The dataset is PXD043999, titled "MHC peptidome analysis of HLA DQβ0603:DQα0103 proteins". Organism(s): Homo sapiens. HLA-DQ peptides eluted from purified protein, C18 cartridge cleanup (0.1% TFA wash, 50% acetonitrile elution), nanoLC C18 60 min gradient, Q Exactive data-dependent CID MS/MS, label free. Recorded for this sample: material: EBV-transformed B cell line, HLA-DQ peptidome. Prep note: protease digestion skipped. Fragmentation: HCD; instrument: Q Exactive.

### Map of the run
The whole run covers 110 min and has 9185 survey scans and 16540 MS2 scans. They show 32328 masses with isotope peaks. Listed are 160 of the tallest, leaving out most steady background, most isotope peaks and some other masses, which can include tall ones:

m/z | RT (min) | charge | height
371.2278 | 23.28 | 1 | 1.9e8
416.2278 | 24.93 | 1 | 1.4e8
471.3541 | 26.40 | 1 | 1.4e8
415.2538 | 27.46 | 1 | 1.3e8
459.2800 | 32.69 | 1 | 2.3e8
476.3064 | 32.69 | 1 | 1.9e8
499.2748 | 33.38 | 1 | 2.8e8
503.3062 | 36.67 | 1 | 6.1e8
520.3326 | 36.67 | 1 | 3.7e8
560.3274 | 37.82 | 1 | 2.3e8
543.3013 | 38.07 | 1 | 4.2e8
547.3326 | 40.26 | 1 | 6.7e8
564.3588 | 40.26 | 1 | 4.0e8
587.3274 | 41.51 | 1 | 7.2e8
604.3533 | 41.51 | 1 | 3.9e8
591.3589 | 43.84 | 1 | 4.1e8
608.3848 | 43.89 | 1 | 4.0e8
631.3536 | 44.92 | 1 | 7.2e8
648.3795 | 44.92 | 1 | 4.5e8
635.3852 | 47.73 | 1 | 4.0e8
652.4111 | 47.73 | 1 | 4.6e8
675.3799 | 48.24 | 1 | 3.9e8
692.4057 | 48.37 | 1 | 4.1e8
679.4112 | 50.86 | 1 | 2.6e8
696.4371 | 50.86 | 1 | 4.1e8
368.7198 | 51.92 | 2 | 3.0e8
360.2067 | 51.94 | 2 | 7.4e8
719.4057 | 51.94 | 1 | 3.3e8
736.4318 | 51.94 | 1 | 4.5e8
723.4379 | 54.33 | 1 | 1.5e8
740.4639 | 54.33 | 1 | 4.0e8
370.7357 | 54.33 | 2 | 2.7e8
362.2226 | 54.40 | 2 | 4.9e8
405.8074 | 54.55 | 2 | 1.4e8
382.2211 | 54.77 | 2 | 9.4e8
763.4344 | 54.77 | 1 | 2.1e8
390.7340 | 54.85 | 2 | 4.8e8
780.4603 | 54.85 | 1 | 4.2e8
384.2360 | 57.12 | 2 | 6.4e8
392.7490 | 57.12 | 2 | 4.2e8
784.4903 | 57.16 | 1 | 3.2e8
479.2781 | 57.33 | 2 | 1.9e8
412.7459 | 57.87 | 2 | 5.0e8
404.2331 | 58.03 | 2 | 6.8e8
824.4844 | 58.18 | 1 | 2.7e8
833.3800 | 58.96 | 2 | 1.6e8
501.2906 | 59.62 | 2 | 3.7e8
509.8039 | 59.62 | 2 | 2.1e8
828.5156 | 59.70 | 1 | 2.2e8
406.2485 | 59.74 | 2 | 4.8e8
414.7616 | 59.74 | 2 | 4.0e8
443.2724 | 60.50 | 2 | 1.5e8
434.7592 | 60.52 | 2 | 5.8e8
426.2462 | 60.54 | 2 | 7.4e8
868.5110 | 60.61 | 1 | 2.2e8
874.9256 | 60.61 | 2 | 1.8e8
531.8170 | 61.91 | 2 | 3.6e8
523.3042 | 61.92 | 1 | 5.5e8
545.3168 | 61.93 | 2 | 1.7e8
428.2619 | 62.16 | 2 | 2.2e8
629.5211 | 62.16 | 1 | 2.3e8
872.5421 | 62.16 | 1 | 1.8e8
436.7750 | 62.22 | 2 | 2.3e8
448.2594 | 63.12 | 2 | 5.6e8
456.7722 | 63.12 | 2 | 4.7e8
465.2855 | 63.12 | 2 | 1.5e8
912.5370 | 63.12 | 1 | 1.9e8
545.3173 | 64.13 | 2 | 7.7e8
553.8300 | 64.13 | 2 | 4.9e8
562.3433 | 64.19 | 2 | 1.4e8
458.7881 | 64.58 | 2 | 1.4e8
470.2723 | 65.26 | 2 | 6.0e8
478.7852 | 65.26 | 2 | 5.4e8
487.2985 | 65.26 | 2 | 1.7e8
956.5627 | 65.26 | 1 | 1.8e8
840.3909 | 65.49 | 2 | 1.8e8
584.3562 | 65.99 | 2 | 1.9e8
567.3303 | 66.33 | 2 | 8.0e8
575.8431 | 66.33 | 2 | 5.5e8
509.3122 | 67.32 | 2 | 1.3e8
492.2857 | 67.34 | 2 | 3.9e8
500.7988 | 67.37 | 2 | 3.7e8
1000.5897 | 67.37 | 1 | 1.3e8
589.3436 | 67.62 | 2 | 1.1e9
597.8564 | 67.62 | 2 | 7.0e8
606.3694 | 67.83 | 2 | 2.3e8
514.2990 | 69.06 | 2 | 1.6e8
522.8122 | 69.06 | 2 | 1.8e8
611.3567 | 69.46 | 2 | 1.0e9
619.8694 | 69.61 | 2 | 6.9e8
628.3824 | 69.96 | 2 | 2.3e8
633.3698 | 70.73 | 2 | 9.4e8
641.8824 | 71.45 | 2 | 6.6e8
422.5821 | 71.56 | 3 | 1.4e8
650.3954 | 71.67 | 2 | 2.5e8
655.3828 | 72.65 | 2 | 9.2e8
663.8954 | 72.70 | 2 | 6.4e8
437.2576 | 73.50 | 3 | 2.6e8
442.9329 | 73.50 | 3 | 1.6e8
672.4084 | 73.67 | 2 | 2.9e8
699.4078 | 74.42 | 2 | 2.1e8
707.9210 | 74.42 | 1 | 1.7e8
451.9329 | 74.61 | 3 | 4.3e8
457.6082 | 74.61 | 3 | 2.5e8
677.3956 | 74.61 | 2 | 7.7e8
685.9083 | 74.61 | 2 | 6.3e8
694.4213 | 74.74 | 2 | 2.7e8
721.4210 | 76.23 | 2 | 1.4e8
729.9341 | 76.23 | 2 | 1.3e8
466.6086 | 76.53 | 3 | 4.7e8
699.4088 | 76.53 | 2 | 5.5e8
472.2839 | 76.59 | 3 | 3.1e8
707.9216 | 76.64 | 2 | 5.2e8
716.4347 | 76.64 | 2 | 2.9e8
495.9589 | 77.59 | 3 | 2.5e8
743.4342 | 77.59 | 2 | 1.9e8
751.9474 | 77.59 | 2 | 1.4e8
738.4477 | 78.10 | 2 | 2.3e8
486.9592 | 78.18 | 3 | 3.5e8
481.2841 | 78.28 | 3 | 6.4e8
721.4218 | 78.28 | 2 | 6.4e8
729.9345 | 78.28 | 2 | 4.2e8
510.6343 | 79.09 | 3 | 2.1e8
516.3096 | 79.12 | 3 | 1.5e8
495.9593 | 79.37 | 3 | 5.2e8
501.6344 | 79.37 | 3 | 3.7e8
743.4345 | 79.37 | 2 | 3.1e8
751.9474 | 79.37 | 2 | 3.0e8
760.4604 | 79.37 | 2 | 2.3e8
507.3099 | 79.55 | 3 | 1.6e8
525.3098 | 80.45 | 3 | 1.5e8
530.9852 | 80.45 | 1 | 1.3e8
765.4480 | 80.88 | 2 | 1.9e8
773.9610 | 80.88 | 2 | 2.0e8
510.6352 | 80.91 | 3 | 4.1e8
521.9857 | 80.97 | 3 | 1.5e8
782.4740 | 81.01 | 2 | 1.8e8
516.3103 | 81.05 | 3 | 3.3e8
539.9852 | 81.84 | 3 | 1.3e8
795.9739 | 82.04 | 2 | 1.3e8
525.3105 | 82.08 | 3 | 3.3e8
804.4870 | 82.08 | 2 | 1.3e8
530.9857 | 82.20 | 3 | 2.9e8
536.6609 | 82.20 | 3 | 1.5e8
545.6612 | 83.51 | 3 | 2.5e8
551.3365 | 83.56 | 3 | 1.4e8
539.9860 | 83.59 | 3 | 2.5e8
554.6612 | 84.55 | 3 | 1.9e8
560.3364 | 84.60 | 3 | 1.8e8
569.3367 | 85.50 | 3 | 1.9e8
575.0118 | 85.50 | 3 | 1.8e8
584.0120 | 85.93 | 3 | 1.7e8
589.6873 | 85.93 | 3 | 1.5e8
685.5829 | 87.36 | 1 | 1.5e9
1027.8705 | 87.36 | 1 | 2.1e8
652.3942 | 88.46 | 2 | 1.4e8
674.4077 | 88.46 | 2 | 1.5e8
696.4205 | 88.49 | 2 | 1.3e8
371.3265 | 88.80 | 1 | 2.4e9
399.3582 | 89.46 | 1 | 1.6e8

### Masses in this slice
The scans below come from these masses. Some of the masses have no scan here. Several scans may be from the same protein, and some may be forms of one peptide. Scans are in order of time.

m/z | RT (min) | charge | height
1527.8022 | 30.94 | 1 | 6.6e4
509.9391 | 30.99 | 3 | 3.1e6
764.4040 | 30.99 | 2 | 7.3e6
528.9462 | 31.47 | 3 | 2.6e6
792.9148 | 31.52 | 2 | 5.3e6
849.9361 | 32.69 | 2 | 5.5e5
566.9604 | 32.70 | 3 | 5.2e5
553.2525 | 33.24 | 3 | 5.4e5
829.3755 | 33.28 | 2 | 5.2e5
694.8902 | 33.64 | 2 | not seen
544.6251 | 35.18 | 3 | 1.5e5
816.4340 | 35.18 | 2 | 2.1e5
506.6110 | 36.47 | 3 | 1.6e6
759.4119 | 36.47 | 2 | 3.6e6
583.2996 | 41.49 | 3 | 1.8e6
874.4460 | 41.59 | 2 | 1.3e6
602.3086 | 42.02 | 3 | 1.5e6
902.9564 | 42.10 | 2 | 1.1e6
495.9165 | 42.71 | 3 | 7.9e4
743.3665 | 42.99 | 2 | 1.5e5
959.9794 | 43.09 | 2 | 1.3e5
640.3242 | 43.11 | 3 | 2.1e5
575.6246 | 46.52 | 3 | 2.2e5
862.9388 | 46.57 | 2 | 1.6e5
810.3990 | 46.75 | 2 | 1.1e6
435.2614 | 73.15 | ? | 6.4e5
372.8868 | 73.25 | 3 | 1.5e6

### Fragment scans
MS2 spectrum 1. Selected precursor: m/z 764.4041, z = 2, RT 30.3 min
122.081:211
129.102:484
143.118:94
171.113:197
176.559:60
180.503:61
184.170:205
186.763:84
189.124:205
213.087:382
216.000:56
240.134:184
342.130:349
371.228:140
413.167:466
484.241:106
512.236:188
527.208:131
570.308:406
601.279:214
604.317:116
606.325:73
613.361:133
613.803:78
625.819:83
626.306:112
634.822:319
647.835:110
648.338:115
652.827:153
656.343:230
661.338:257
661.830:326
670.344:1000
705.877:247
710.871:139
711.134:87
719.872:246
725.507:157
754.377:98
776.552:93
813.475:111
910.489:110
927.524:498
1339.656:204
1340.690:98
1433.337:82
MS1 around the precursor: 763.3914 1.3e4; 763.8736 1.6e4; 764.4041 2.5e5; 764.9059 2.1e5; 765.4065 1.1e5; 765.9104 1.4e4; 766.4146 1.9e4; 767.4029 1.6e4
Ions assigned: y2 = 189.124, y6 = 601.279, b3 = 371.228, b5 = 613.361, b7 = 813.475, b8 = 927.524, b10 2+ = 570.308, b11 2+ = 634.822, b12 2+ = 670.344, b13 2+ = 719.872, y2-H2O = 171.113, b2-H2O = 240.134, b8-NH3 = 910.489, b11-H2O 2+ = 625.819, b11-NH3 2+ = 626.306, b12-H2O 2+ = 661.338, b12-NH3 2+ = 661.830, b13-H2O 2+ = 710.871, int. PD = 213.087, int. PDE = 342.130, int. PDEA = 413.167, int. PDEAV = 512.236
ID: KELNKSINPDEAVA (confidence 99%)
Protein: Heat shock cognate 71 kDa protein (HSPA8, P11142) (or a close relative)

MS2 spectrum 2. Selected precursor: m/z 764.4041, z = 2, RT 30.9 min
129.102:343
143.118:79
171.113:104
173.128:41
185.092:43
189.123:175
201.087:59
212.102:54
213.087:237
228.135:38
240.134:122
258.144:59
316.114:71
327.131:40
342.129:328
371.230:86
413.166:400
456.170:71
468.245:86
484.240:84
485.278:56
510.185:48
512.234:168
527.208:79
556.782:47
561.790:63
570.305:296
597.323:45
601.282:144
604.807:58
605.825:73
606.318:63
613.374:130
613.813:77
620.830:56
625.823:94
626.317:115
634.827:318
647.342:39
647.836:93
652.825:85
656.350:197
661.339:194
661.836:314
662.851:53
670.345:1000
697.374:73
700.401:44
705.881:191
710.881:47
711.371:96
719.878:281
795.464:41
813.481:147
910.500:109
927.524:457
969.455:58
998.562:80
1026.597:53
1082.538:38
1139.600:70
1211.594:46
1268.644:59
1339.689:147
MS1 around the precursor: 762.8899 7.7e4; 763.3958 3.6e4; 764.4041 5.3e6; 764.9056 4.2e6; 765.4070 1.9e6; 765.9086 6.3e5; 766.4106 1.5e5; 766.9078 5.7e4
The same precursor as scan 1. Recurring here: scan 1's b7, b8, b10 2+, b11 2+, b12 2+, b13 2+, y2 and y6.
Ions assigned: y2 = 189.123, y6 = 601.282, b2 = 258.144, b3 = 371.230, b6 = 700.401, b7 = 813.481, b8 = 927.524, b10 = 1139.600, b10 2+ = 570.305, b11 = 1268.644, b11 2+ = 634.827, b12 = 1339.689, b12 2+ = 670.345, b13 2+ = 719.878, y2-H2O = 171.113, b2-H2O = 240.134, b4-NH3 = 468.245, b7-H2O = 795.464, b8-NH3 = 910.500, b10-NH3 2+ = 561.790, b11-H2O 2+ = 625.823, b11-NH3 2+ = 626.317, b12-H2O 2+ = 661.339, b12-NH3 2+ = 661.836, b13-H2O 2+ = 710.881, b13-NH3 2+ = 711.371, int. PD-CO = 185.092, int. EA = 201.087, int. NP = 212.102, int. PD = 213.087, int. LN = 228.135, int. DEA = 316.114, int. NPD = 327.131, int. PDE = 342.129, int. PDEA = 413.166, int. NPDE = 456.170, int. PDEAV = 512.234
ID: KELNKSINPDEAVA (confidence 99%)
Protein: Heat shock cognate 71 kDa protein (HSPA8, P11142) (or a close relative)

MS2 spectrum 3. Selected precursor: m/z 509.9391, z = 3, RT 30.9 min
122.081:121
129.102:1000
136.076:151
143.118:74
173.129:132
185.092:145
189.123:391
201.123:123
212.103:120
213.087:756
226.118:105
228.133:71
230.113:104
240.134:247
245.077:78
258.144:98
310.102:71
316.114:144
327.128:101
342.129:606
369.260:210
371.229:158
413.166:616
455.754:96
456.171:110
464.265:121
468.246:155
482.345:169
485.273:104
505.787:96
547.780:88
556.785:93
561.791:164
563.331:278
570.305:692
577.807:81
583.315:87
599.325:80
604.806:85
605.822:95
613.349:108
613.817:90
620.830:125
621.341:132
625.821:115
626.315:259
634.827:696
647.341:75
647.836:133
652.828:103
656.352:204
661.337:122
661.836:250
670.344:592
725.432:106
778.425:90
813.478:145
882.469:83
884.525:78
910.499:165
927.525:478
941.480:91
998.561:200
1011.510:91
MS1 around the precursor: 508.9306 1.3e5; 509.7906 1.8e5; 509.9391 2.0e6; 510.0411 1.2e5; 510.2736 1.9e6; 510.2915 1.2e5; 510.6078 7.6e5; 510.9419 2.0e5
Same neutral mass as scan 1, at another charge. The peaks in common include scan 1's b3, b7, b8, b10 2+, b11 2+, b12 2+ and y2.
Ions assigned: y2 = 189.123, b2 = 258.144, b3 = 371.229, b4 = 485.273, b7 = 813.478, b8 = 927.525, b8 2+ = 464.265, b10 2+ = 570.305, b11 2+ = 634.827, b12 2+ = 670.344, b2-H2O = 240.134, b4-NH3 = 468.246, b8-NH3 = 910.499, b8-NH3 2+ = 455.754, b10-NH3 2+ = 561.791, b11-H2O 2+ = 625.821, b11-NH3 2+ = 626.315, b12-H2O 2+ = 661.337, b12-NH3 2+ = 661.836, int. DEA = 316.114, int. NPD = 327.128, int. PDE = 342.129, int. PDEA = 413.166, int. NPDE = 456.171
ID: KELNKSINPDEAVA (confidence 99%)
Protein: Heat shock cognate 71 kDa protein (HSPA8, P11142) (or a close relative)

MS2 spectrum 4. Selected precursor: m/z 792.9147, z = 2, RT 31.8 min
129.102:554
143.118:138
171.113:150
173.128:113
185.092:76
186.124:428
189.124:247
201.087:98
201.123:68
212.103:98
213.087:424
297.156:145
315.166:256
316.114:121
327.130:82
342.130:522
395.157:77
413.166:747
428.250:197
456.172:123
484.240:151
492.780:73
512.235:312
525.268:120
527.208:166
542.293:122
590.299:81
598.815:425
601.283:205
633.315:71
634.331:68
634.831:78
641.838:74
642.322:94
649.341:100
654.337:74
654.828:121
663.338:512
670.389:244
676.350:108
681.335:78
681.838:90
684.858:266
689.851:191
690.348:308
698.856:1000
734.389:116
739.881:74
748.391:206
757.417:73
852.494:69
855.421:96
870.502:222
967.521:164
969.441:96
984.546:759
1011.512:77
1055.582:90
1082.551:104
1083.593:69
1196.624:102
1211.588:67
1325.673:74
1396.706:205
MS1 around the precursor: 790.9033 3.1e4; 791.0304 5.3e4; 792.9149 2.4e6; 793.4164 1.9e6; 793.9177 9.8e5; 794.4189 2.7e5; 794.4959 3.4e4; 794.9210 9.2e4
Relative to scan 3, the neutral mass is about 57.02 Da heavier. Recurring here: that scan's y2. Shifted by that mass: scan 3's b2 to 315.166 (b3 here), b3 to 428.250 (b4 here), b4 to 542.293 (b5 here), b7 to 870.502 (b8 here), b8 to 984.546 (b9 here).
Ions assigned: y2 = 189.124, y6 = 601.283, b2 = 186.124, b3 = 315.166, b4 = 428.250, b5 = 542.293, b6 = 670.389, b7 = 757.417, b8 = 870.502, b9 = 984.546, b9 2+ = 492.780, b11 = 1196.624, b11 2+ = 598.815, b12 = 1325.673, b12 2+ = 663.338, b13 = 1396.706, b13 2+ = 698.856, b14 2+ = 748.391, y2-H2O = 171.113, b3-H2O = 297.156, b5-NH3 = 525.268, b8-H2O = 852.494, b9-NH3 = 967.521, b11-NH3 2+ = 590.299, b12-H2O 2+ = 654.337, b12-NH3 2+ = 654.828, b13-H2O 2+ = 689.851, b13-NH3 2+ = 690.348, b14-NH3 2+ = 739.881, int. SI-CO = 173.128, int. PD-CO = 185.092, int. EA = 201.087, int. SI = 201.123, int. NP = 212.103, int. PD = 213.087, int. DEA = 316.114, int. NPD = 327.130, int. PDE = 342.130, int. PDEA = 413.166, int. NPDE = 456.172, int. PDEAV = 512.235
ID: GKELNKSINPDEAVA (confidence 99%)
Protein: Heat shock cognate 71 kDa protein (HSPA8, P11142) (or a close relative)

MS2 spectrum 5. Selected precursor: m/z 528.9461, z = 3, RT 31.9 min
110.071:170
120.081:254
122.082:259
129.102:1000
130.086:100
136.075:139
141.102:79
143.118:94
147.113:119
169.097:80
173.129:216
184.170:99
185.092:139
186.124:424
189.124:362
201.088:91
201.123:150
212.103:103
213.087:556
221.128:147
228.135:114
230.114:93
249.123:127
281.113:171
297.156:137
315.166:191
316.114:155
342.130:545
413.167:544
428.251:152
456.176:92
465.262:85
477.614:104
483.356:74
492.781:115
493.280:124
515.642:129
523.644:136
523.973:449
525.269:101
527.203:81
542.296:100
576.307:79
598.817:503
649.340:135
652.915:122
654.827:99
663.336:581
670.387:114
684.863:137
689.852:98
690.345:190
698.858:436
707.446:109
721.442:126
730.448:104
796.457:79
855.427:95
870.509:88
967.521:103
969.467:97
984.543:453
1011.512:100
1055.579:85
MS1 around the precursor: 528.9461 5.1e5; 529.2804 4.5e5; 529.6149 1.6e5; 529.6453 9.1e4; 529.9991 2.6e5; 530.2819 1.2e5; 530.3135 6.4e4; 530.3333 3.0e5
Same neutral mass as scan 4, in a different charge state and at about the same time. Recurring here: that scan's b6, b8, b9, b9 2+, b11 2+, b12 2+, b13 2+ and y2.
Ions assigned: y2 = 189.124, b2 = 186.124, b3 = 315.166, b4 = 428.251, b5 = 542.296, b6 = 670.387, b8 = 870.509, b9 = 984.543, b9 2+ = 492.781, b11 2+ = 598.817, b12 2+ = 663.336, b13 2+ = 698.858, b2-NH3 = 169.097, b3-H2O = 297.156, b5-NH3 = 525.269, b9-NH3 = 967.521, b12-NH3 2+ = 654.827, b13-H2O 2+ = 689.852, b13-NH3 2+ = 690.345, int. DEA = 316.114, int. PDE = 342.130, int. PDEA = 413.167, int. NPDE = 456.176, b9 2+ 13C = 493.280
ID: GKELNKSINPDEAVA (confidence 99%)
Protein: Heat shock cognate 71 kDa protein (HSPA8, P11142) (or a close relative)

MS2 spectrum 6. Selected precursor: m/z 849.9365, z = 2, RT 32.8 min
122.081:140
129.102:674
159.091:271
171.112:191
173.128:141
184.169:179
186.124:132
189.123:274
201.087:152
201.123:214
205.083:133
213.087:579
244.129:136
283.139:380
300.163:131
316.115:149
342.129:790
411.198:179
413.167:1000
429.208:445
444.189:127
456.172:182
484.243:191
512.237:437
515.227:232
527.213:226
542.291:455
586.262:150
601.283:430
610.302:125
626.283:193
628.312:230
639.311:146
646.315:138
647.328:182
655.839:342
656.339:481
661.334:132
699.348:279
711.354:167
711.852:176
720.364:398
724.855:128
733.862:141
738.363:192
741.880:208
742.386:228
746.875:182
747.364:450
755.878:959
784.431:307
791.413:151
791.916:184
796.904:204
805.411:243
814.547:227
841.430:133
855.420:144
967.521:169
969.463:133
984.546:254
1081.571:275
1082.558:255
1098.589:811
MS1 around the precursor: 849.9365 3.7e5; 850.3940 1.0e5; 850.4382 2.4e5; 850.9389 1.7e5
Against scan 5, this peptide measures about 114.04 Da heavier. The peaks in common include that scan's y2. Moved by the same mass: scan 5's b2 to 300.163 (b3 here), b3 to 429.208 (b4 here), b4 to 542.291 (b5 here), b5 to 656.339 (b6 here), b6 to 784.431 (b7 here).
Ions assigned: y2 = 189.123, y6 = 601.283, b3 = 300.163, b4 = 429.208, b5 = 542.291, b6 = 656.339, b7 = 784.431, b9 = 984.546, b10 = 1098.589, b12 2+ = 655.839, b13 2+ = 720.364, b14 2+ = 755.878, b15 2+ = 805.411, y2-H2O = 171.112, b3-NH3 = 283.139, b4-H2O = 411.198, b6-NH3 = 639.311, b9-NH3 = 967.521, b10-NH3 = 1081.571, b12-NH3 2+ = 647.328, b13-H2O 2+ = 711.354, b13-NH3 2+ = 711.852, b14-H2O 2+ = 746.875, b14-NH3 2+ = 747.364, b15-NH3 2+ = 796.904, parent-NH3 2+ = 841.430, int. SI-CO = 173.128, int. GK = 186.124, int. EA = 201.087, int. SI = 201.123, int. PD = 213.087, int. DEA = 316.115, int. PDE = 342.129, int. PDEA = 413.167, int. NPDE = 456.172, int. PDEAV = 512.237
ID: NGKELNKSINPDEAVA (confidence 99%)
Protein: Heat shock cognate 71 kDa protein (HSPA8, P11142) (or a close relative)

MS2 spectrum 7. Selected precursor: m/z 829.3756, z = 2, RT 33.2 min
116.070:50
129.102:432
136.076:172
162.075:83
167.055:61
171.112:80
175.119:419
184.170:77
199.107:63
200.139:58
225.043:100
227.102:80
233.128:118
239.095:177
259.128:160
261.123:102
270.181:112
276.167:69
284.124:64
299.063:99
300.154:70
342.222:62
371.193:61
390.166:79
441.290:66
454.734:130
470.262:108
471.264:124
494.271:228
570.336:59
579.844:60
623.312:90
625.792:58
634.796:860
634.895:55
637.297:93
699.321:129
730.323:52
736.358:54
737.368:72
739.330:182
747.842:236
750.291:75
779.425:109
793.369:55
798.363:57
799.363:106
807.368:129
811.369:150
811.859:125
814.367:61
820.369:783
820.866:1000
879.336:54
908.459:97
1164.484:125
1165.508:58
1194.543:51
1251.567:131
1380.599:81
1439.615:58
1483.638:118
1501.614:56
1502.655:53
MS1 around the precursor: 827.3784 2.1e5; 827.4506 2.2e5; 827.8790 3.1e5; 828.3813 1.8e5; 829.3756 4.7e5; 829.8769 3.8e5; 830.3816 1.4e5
Ions assigned: y1 = 175.119, y2 = 276.167, y4 = 494.271, y5 = 623.312, y6 = 779.425, y7 = 908.459, y7 2+ = 454.734, y11 2+ = 634.796, y12 2+ = 699.321, y13 2+ = 747.842, b2 = 261.123, b3 = 390.166, b7 = 750.291, b8 = 879.336, b10 = 1164.484, b13 = 1483.638, y10-NH3 = 1194.543, y11-NH3 = 1251.567, y11-H2O 2+ = 625.792, y12-NH3 = 1380.599, y13-NH3 2+ = 739.330, a2 = 233.128, parent-H2O 2+ = 820.369, parent-NH3 2+ = 820.866, int. PE-CO = 199.107, int. PE = 227.102, int. PEG = 284.124, immonium Y = 136.076
ID: YPEGSSEEREAFTR (confidence 99%)
Protein: Protein-glutamine gamma-glutamyltransferase 2 (TGM2, P21980)

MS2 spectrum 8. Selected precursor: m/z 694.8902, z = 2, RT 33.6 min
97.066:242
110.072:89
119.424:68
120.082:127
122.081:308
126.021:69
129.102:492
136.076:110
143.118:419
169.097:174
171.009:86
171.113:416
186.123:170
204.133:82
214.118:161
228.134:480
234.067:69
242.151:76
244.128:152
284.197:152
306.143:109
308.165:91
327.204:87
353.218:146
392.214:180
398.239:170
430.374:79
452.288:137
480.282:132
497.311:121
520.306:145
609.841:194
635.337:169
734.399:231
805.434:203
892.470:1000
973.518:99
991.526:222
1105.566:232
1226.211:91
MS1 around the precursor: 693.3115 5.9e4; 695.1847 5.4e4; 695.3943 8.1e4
Ions assigned: y2 = 204.133, y4 = 392.214, y5 = 520.306, y6 = 635.337, y7 = 734.399, y8 = 805.434, y9 = 892.470, y10 = 991.526, y11 = 1105.566, y12 2+ = 609.841, b2 = 171.113, b3 = 284.197, b4 = 398.239, b5 = 497.311, y1-H2O = 129.102, y2-H2O = 186.123, y10-H2O = 973.518, b5-NH3 = 480.282, a2 = 143.118, int. NV = 214.118, int. LN = 228.134, int. DK = 244.128, int. LNV = 327.204
ID: GILNVSAVDKSTGK (confidence 99%)
Protein: Heat shock cognate 71 kDa protein (HSPA8, P11142)

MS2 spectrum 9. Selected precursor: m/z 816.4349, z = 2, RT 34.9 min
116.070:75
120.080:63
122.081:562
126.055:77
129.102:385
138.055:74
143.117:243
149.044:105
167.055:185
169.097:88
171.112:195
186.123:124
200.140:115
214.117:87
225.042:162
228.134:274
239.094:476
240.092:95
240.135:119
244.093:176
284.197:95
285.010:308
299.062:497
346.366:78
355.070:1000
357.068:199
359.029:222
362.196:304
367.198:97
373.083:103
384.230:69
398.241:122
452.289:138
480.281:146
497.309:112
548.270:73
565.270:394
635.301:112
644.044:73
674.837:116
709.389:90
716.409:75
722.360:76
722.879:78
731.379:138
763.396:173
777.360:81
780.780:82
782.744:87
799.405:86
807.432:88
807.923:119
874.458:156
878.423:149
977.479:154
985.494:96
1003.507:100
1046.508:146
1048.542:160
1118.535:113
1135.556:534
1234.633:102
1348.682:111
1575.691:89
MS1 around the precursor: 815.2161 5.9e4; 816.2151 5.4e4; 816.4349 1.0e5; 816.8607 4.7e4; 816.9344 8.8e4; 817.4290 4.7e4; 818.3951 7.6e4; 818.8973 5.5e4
Against scan 8, this peptide measures about 243.09 Da heavier. The peaks in common include scan 8's b2, b3, b4 and b5. Moved by the same mass: scan 8's y4 to 635.301 (y6 here), y5 to 763.396 (y7 here), y6 to 878.423 (y8 here), y7 to 977.479 (y9 here), y8 to 1048.542 (y10 here).
Ions assigned: y5 = 548.270, y6 = 635.301, y7 = 763.396, y8 = 878.423, y9 = 977.479, y10 = 1048.542, y11 = 1135.556, y12 = 1234.633, y13 = 1348.682, y13 2+ = 674.837, y14 2+ = 731.379, b2 = 171.112, b3 = 284.197, b4 = 398.241, b5 = 497.309, y2-H2O = 244.093, y11-NH3 = 1118.535, y14-NH3 2+ = 722.879, b5-NH3 = 480.281, a2 = 143.117, parent-H2O 2+ = 807.432, parent-NH3 2+ = 807.923
ID: GILNVSAVDKSTGKEN (confidence 99%)
Protein: Heat shock cognate 71 kDa protein (HSPA8, P11142)

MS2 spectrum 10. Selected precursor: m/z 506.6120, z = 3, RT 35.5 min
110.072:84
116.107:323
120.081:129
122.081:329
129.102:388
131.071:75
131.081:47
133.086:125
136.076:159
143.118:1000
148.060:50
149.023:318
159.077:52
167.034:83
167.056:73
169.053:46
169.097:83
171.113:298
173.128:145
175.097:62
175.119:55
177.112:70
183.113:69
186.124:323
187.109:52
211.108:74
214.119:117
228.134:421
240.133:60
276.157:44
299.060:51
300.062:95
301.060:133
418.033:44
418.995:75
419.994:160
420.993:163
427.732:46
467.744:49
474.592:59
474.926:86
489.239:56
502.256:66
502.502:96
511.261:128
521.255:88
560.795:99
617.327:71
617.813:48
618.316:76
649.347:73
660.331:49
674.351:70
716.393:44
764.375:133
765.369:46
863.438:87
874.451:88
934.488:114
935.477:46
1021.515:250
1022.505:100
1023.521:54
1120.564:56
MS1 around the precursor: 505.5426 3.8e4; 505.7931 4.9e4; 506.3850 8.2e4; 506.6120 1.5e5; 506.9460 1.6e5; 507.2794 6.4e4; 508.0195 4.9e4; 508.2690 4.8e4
Against scan 9, the neutral mass is about 114.04 Da lighter. Recurring here: that scan's b2. Shifted by that mass: scan 9's y6 to 521.255 (y5 here), y7 to 649.347 (y6 here), y8 to 764.375 (y7 here), y9 to 863.438 (y8 here), y10 to 934.488 (y9 here).
Ions assigned: y1 = 148.060, y2 = 276.157, y5 = 521.255, y6 = 649.347, y7 = 764.375, y8 = 863.438, y9 = 934.488, y9 2+ = 467.744, y10 = 1021.515, y10 2+ = 511.261, y11 = 1120.564, y11 2+ = 560.795, y12 2+ = 617.813, y13 2+ = 674.351, b2 = 171.113, y10-H2O 2+ = 502.256, a2 = 143.118
ID: GILNVSAVDKSTGKE (confidence 99%)
Protein: Heat shock cognate 71 kDa protein (HSPA8, P11142)

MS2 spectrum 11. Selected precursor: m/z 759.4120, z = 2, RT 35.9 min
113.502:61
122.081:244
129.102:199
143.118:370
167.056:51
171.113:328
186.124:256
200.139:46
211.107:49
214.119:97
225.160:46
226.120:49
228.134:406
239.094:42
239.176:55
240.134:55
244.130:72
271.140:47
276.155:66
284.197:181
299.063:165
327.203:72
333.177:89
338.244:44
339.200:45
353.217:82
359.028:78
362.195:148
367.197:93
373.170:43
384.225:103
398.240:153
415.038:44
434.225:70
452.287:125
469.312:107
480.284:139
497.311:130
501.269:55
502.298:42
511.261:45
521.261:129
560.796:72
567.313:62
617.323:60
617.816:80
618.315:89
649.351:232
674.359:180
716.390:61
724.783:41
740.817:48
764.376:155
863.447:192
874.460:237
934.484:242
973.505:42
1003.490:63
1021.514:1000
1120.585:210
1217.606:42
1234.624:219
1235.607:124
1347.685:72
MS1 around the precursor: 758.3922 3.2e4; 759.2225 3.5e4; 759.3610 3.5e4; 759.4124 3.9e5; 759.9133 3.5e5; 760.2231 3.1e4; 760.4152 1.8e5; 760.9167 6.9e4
The same neutral mass as scan 10, at another charge and at about the same time. Shared peaks include that scan's y8, y9, y10, y10 2+, y11, y11 2+, y12 2+ and y13 2+.
Ions assigned: y2 = 276.155, y3 = 333.177, y4 = 434.225, y5 = 521.261, y6 = 649.351, y7 = 764.376, y8 = 863.447, y9 = 934.484, y10 = 1021.514, y10 2+ = 511.261, y11 = 1120.585, y11 2+ = 560.796, y12 = 1234.624, y12 2+ = 617.816, y13 2+ = 674.359, b2 = 171.113, b3 = 284.197, b4 = 398.240, b5 = 497.311, y12-NH3 = 1217.606, b5-NH3 = 480.284, b6-NH3 = 567.313, a2 = 143.118, a5 = 469.312, int. GK = 186.124, int. LN-CO = 200.139, int. NV = 214.119, int. LN = 228.134, int. DK = 244.130, int. LNV = 327.203, int. SAVD = 373.170, y12 2+ 13C = 618.315
ID: GILNVSAVDKSTGKE (confidence 99%)
Protein: Heat shock cognate 71 kDa protein (HSPA8, P11142)

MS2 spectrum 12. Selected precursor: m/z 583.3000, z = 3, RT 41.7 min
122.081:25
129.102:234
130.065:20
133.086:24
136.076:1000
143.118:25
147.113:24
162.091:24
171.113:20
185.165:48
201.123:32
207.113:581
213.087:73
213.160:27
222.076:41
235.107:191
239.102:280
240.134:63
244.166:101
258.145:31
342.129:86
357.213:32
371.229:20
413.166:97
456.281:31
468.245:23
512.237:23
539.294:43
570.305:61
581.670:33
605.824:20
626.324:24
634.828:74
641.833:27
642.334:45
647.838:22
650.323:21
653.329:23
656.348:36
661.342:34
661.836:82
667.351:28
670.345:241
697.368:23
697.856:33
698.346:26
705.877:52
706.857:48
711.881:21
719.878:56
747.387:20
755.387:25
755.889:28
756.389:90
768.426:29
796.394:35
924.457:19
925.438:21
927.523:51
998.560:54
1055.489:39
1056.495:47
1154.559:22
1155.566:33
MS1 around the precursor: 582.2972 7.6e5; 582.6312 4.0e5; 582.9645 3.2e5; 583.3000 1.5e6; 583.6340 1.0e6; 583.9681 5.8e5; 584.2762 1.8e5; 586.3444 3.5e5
Against scan 3, the neutral mass is about 220.08 Da heavier. Shared peaks include scan 3's b2, b3, b8, b10 2+, b11 2+ and b12 2+.
Ions assigned: y2 = 239.102, b2 = 258.145, b3 = 371.229, b8 = 927.523, b10 2+ = 570.305, b11 2+ = 634.828, b12 2+ = 670.345, b13 2+ = 719.878, b2-H2O = 240.134, b4-NH3 = 468.245, b12-H2O 2+ = 661.342, b12-NH3 2+ = 661.836, int. AV-CO = 143.118, int. AV = 171.113, int. SI = 201.123, int. PD = 213.087, int. PDE = 342.129, int. PDEA = 413.166, int. PDEAV = 512.237, immonium Y = 136.076
ID: KELNKSINPDEAVAYG (confidence 99%)
Protein: Heat shock cognate 71 kDa protein (HSPA8, P11142) (or a close relative)
Likely also present: SFVEKVMQEQGTHPK, charge 3, m/z 582.30; its peaks: y1 = 147.113, b2 = 235.107, y2 = 244.166, y5 = 539.294, y6 = 667.351, y7 = 796.394, y8 = 924.457, y9 = 1055.489, y10 = 1154.559

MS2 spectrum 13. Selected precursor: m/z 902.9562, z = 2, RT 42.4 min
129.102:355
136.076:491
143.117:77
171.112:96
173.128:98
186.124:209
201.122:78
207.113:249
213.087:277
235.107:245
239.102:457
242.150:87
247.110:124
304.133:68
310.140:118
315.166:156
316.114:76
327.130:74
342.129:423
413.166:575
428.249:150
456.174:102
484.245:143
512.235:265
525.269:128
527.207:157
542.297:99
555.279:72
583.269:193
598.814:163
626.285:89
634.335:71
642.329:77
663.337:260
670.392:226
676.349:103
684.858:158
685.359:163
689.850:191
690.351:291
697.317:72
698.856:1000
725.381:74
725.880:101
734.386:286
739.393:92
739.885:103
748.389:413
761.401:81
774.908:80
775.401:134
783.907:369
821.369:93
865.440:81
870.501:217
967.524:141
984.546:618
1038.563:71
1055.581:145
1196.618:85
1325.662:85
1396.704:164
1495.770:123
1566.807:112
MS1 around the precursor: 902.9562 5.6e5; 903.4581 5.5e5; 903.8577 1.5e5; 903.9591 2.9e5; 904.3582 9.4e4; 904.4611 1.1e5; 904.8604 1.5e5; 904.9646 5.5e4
Against scan 12, the neutral mass is about 57.02 Da heavier. The peaks in common include that scan's y2. Shifted by that mass, divided by the ion's charge: that scan's b2 to 315.166 (b3 here), b3 to 428.249 (b4 here), b8 to 984.546 (b9 here), b10 2+ to 598.814 (b11 2+ here), b11 2+ to 663.337 (b12 2+ here).
Ions assigned: y2 = 239.102, y3 = 310.140, y8 = 821.369, b2 = 186.124, b3 = 315.166, b4 = 428.249, b5 = 542.297, b6 = 670.392, b8 = 870.501, b9 = 984.546, b11 = 1196.618, b11 2+ = 598.814, b12 = 1325.662, b12 2+ = 663.337, b13 = 1396.704, b13 2+ = 698.856, b14 = 1495.770, b14 2+ = 748.389, b15 = 1566.807, b15 2+ = 783.907, b16 2+ = 865.440, b5-NH3 = 525.269, b9-NH3 = 967.524, b13-H2O 2+ = 689.850, b14-H2O 2+ = 739.393, b15-H2O 2+ = 774.908, b15-NH3 2+ = 775.401, int. AV-CO = 143.117, int. AV = 171.112, int. SI-CO = 173.128, int. SI = 201.122, int. AY-CO = 207.113, int. PD = 213.087, int. AY = 235.107, int. AVA = 242.150, int. DEA = 316.114, int. NPD = 327.130, int. PDE = 342.129, int. PDEA = 413.166, int. NPDE = 456.174, int. PDEAV = 512.235, int. PDEAVA = 583.269, immonium Y = 136.076, b13-H2O 2+ 13C = 690.351
ID: GKELNKSINPDEAVAYG (confidence 99%)
Protein: Heat shock cognate 71 kDa protein (HSPA8, P11142) (or a close relative)

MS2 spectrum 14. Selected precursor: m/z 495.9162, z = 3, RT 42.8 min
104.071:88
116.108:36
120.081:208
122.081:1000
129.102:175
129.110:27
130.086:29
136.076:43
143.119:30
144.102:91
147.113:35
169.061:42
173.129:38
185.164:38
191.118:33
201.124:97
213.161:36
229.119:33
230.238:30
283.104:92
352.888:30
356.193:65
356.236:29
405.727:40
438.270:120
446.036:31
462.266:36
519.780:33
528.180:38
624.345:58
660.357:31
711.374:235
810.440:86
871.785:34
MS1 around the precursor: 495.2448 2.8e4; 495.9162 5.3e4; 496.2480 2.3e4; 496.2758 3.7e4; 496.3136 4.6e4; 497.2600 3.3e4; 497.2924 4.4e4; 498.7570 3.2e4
Ions assigned: y1 = 147.113, y5 = 624.345, y6 = 711.374, y6 2+ = 356.193, y7 = 810.440, y7 2+ = 405.727, y8 2+ = 462.266, y9 2+ = 519.780, y1-H2O = 129.102, y1-NH3 = 130.086, b2-H2O = 169.061, b3-H2O = 283.104, immonium F = 120.081, immonium Y = 136.076
ID: EGNFDIVSGTRYK (confidence 99%)
Protein: Dolichol-phosphate mannosyltransferase subunit 1 (DPM1, O60762)

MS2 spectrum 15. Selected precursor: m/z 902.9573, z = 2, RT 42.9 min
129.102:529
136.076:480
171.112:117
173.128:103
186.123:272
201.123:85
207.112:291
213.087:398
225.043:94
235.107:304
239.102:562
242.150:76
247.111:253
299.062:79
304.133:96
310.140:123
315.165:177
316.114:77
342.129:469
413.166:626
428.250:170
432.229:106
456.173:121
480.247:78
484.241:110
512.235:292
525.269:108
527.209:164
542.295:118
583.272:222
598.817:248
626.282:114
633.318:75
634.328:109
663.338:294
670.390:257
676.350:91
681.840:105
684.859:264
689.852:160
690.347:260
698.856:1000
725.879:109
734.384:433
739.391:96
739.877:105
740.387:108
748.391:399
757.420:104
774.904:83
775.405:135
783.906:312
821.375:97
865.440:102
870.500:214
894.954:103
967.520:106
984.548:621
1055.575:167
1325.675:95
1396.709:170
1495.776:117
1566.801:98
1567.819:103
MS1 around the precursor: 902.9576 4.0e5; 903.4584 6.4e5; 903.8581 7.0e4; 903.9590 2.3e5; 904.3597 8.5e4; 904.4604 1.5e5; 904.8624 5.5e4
The same precursor as scan 13. Shared peaks include that scan's b14, b14 2+, b15, b15 2+, b16 2+, y2, y3 and y8.
Ions assigned: y2 = 239.102, y3 = 310.140, y5 = 480.247, y8 = 821.375, b2 = 186.123, b3 = 315.165, b4 = 428.250, b5 = 542.295, b6 = 670.390, b7 = 757.420, b8 = 870.500, b9 = 984.548, b11 2+ = 598.817, b12 = 1325.675, b12 2+ = 663.338, b13 = 1396.709, b13 2+ = 698.856, b14 = 1495.776, b14 2+ = 748.391, b15 = 1566.801, b15 2+ = 783.906, b16 2+ = 865.440, b5-NH3 = 525.269, b7-NH3 = 740.387, b9-NH3 = 967.520, b13-H2O 2+ = 689.852, b13-NH3 2+ = 690.347, b14-H2O 2+ = 739.391, b14-NH3 2+ = 739.877, b15-H2O 2+ = 774.904, b15-NH3 2+ = 775.405, int. AV = 171.112, int. SI-CO = 173.128, int. SI = 201.123, int. AY-CO = 207.112, int. PD = 213.087, int. AY = 235.107, int. AVA = 242.150, int. DEA = 316.114, int. PDE = 342.129, int. PDEA = 413.166, int. NPDE = 456.173, int. PDEAV = 512.235, int. PDEAVA = 583.272, immonium Y = 136.076
ID: GKELNKSINPDEAVAYG (confidence 99%)
Protein: Heat shock cognate 71 kDa protein (HSPA8, P11142) (or a close relative)

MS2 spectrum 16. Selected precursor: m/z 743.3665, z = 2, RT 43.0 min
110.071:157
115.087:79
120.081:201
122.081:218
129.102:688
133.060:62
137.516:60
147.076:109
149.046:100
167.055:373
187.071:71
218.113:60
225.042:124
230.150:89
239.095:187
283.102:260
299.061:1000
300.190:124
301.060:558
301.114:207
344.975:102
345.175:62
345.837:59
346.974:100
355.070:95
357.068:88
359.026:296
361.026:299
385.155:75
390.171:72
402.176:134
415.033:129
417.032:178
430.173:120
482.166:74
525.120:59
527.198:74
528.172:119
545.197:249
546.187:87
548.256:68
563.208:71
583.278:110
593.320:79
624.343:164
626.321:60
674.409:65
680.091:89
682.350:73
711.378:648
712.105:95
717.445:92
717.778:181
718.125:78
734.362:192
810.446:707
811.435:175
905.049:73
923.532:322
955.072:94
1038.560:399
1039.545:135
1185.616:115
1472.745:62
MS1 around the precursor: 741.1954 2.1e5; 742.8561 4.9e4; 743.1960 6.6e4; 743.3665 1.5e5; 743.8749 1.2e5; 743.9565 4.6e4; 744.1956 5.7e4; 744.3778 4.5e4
Same neutral mass as scan 14, in a different charge state and at about the same time. Recurring here: that scan's y5, y6 and y7.
Ions assigned: y5 = 624.343, y6 = 711.378, y7 = 810.446, y8 = 923.532, y9 = 1038.560, y10 = 1185.616, y10 2+ = 593.320, b2 = 187.071, b3 = 301.114, b5 = 563.208, y1-H2O = 129.102, b3-H2O = 283.102, b4-H2O = 430.173, b5-H2O = 545.197, b5-NH3 = 546.187, parent-H2O 2+ = 734.362, int. IVS = 300.190, int. VSGT = 345.175, immonium F = 120.081
ID: EGNFDIVSGTRYK (confidence 90%)
Protein: Dolichol-phosphate mannosyltransferase subunit 1 (DPM1, O60762)

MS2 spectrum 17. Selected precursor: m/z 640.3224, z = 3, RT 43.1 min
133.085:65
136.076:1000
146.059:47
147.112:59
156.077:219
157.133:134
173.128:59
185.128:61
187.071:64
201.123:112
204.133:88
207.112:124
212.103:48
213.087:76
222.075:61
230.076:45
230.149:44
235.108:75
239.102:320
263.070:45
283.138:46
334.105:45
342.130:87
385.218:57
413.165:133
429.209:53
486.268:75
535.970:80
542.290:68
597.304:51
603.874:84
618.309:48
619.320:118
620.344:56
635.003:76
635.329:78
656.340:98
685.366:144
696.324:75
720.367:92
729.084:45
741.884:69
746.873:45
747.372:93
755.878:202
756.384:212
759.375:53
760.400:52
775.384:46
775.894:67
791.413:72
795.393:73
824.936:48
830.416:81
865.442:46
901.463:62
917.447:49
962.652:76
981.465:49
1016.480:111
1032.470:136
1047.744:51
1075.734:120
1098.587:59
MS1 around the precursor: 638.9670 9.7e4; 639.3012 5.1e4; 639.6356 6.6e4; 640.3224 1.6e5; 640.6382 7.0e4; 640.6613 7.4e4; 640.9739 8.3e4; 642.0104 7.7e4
Relative to scan 15, the neutral mass is about 114.05 Da heavier. The peaks in common include scan 15's y2. Shifted by that mass, divided by the ion's charge: scan 15's b3 to 429.209 (b4 here), b4 to 542.290 (b5 here), b5 to 656.340 (b6 here), b9 to 1098.587 (b10 here), b13 2+ to 755.878 (b14 2+ here).
Ions assigned: y2 = 239.102, b4 = 429.209, b5 = 542.290, b6 = 656.340, b10 = 1098.587, b14 2+ = 755.878, y16-H2O 2+ = 865.442, b3-NH3 = 283.138, b14-H2O 2+ = 746.873, b14-NH3 2+ = 747.372, int. PDE = 342.130, int. PDEA = 413.165, immonium Y = 136.076, b14 2+ 13C = 756.384
ID: NGKELNKSINPDEAVAYG (confidence 90%)
Protein: Heat shock cognate 71 kDa protein (HSPA8, P11142) (or a close relative)

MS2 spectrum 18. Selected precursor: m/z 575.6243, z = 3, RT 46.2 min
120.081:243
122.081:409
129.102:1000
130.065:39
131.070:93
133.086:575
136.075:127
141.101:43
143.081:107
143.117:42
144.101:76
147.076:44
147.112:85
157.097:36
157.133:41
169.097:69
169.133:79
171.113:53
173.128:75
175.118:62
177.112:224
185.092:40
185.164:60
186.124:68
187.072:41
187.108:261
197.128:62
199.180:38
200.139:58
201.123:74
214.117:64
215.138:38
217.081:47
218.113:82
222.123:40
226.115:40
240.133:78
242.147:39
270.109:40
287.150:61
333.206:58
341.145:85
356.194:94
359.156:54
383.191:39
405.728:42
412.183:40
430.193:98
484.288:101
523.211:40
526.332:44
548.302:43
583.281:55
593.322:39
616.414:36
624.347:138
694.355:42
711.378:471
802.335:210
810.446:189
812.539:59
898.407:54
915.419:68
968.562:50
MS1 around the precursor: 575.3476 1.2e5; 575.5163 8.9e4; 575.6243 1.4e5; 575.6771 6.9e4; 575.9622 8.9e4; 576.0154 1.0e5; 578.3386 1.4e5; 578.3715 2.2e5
Against scan 14, the neutral mass is about 239.12 Da heavier. Shared peaks include that scan's y1, y5, y6, y6 2+, y7 and y7 2+.
Ions assigned: y1 = 147.112, y5 = 624.347, y6 = 711.378, y6 2+ = 356.194, y7 = 810.446, y7 2+ = 405.728, y10 2+ = 593.322, b2 = 240.133, b3 2+ = 185.092, b7 = 802.335, b8 = 915.419, y1-H2O = 129.102, y2-NH3 2+ = 147.076, y6-NH3 = 694.355, b2-H2O = 222.123, b5-NH3 = 523.211, immonium F = 120.081, immonium Y = 136.075
ID: [-17.0265]-QKEGNFDIVSGTRYK (confidence 99%)
Protein: Dolichol-phosphate mannosyltransferase subunit 1 (DPM1, O60762)

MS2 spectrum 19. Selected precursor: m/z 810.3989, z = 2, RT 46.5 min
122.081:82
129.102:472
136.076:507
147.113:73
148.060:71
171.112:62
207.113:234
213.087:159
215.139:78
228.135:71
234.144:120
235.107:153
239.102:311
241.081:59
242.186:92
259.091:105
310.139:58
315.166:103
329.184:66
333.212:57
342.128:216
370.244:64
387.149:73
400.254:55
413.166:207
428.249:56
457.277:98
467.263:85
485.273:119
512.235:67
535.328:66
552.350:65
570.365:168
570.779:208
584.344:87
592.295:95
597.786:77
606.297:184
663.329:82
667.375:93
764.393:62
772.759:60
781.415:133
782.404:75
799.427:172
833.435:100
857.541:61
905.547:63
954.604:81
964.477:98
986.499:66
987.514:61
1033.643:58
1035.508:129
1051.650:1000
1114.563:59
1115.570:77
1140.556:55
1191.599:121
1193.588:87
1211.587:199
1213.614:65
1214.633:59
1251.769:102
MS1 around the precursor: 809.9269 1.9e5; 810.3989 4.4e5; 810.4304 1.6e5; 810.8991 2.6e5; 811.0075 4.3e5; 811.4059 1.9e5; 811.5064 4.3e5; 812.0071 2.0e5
Compared with scan 12, this peptide measures about 128.09 Da lighter. The peaks in common include scan 12's y2. Moved by the same mass, divided by the ion's charge: that scan's b8 to 799.427 (b7 here), b11 2+ to 570.779 (b10 2+ here), b12 2+ to 606.297 (b11 2+ here).
Ions assigned: y2 = 239.102, y3 = 310.139, b4 = 485.273, b7 = 799.427, b10 = 1140.556, b10 2+ = 570.779, b11 = 1211.587, b11 2+ = 606.297, b4-H2O = 467.263, b6-H2O = 667.375, b7-H2O = 781.415, b7-NH3 = 782.404, b11-H2O = 1193.588, b11-NH3 2+ = 597.786, a2 = 215.139, a3 = 329.184, int. SIN = 315.166, int. PDE = 342.128, int. PDEA = 413.166, int. PDEAV = 512.235, immonium Y = 136.076
ID: ELNKSINPDEAVAYG (confidence 90%)
Protein: Heat shock cognate 71 kDa protein (HSPA8, P11142) (or a close relative)
Likely also present: LKQSLPPGLAVKELK, charge 2, m/z 811.00; its peaks: y1 = 147.113, b2 = 242.186, b3 = 370.244, b4 = 457.277, y8 = 857.541, y10 = 1051.650, y12 = 1251.769

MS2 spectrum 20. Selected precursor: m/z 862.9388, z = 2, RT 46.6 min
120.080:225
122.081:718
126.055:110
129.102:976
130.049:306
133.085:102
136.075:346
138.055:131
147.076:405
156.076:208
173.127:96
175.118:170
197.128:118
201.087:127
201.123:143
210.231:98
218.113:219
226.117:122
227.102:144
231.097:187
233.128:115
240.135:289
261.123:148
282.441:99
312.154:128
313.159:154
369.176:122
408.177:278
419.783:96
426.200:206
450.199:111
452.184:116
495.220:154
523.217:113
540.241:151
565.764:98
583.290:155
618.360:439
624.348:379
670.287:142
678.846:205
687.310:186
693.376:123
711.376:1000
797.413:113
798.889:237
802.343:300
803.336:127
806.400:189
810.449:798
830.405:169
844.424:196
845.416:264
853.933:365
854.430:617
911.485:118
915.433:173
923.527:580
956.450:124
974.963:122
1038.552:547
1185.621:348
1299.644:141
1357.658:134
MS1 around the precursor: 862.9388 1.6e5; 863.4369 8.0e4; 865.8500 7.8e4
The same neutral mass as scan 18, in a different charge state and at about the same time. The peaks in common include that scan's b2, b7, b8, y5, y6 and y7.
Ions assigned: y5 = 624.348, y6 = 711.376, y7 = 810.449, y8 = 923.527, y9 = 1038.552, y10 = 1185.621, y11 = 1299.644, y12 2+ = 678.846, b2 = 240.135, b3 = 369.176, b4 = 426.200, b5 = 540.241, b6 = 687.310, b7 = 802.343, b8 = 915.433, y1-H2O = 129.102, y6-H2O = 693.376, y14-NH3 2+ = 798.889, b5-NH3 = 523.217, b6-NH3 = 670.287, parent-H2O 2+ = 853.933, parent-NH3 2+ = 854.430, immonium F = 120.080, immonium Y = 136.075
ID: [-17.0265]-QKEGNFDIVSGTRYK (confidence 90%)
Protein: Dolichol-phosphate mannosyltransferase subunit 1 (DPM1, O60762)

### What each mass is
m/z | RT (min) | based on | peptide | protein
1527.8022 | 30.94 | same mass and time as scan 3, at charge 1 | KELNKSINPDEAVA | HSPA8 (or a close relative)
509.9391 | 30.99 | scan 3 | KELNKSINPDEAVA | HSPA8 (or a close relative)
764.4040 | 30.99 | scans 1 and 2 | KELNKSINPDEAVA | HSPA8 (or a close relative)
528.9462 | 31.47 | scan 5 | GKELNKSINPDEAVA | HSPA8 (or a close relative)
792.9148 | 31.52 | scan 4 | GKELNKSINPDEAVA | HSPA8 (or a close relative)
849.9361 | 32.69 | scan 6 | NGKELNKSINPDEAVA | HSPA8 (or a close relative)
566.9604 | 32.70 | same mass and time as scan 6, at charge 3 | NGKELNKSINPDEAVA | HSPA8 (or a close relative)
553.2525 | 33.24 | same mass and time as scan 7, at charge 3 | YPEGSSEEREAFTR | TGM2
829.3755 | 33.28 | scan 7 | YPEGSSEEREAFTR | TGM2
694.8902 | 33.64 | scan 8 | GILNVSAVDKSTGK | HSPA8
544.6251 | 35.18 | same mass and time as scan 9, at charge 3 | GILNVSAVDKSTGKEN | HSPA8
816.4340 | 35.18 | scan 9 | GILNVSAVDKSTGKEN | HSPA8
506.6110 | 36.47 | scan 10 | GILNVSAVDKSTGKE | HSPA8
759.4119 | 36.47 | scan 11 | GILNVSAVDKSTGKE | HSPA8
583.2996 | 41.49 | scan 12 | KELNKSINPDEAVAYG | HSPA8 (or a close relative)
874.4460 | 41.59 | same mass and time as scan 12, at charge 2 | KELNKSINPDEAVAYG | HSPA8 (or a close relative)
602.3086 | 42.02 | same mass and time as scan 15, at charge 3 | GKELNKSINPDEAVAYG | HSPA8 (or a close relative)
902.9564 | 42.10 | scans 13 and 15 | GKELNKSINPDEAVAYG | HSPA8 (or a close relative)
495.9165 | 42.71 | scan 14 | EGNFDIVSGTRYK | DPM1
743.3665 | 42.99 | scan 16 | EGNFDIVSGTRYK | DPM1
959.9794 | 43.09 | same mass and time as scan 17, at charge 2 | NGKELNKSINPDEAVAYG | HSPA8 (or a close relative)
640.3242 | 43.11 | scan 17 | NGKELNKSINPDEAVAYG | HSPA8 (or a close relative)
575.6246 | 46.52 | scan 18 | [-17.0265]-QKEGNFDIVSGTRYK | DPM1
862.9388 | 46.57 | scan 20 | [-17.0265]-QKEGNFDIVSGTRYK | DPM1
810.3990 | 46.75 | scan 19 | ELNKSINPDEAVAYG | HSPA8 (or a close relative)
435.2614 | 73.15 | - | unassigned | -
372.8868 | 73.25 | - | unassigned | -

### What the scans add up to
- Scans 1, 2, 3, 4, 5, 6, 8, 9, 10, 11, 12, 13, 15, 17 and 19: 10 peptides of Heat shock cognate 71 kDa protein (HSPA8, P11142). These scans cover residues 355-372 and 484-499 of its 646 residues. 7 of the peptides could also come from a close relative.
- Scans 14, 16, 18 and 20: 2 peptides of Dolichol-phosphate mannosyltransferase subunit 1 (DPM1, O60762). These scans cover residues 135-149 of its 260 residues.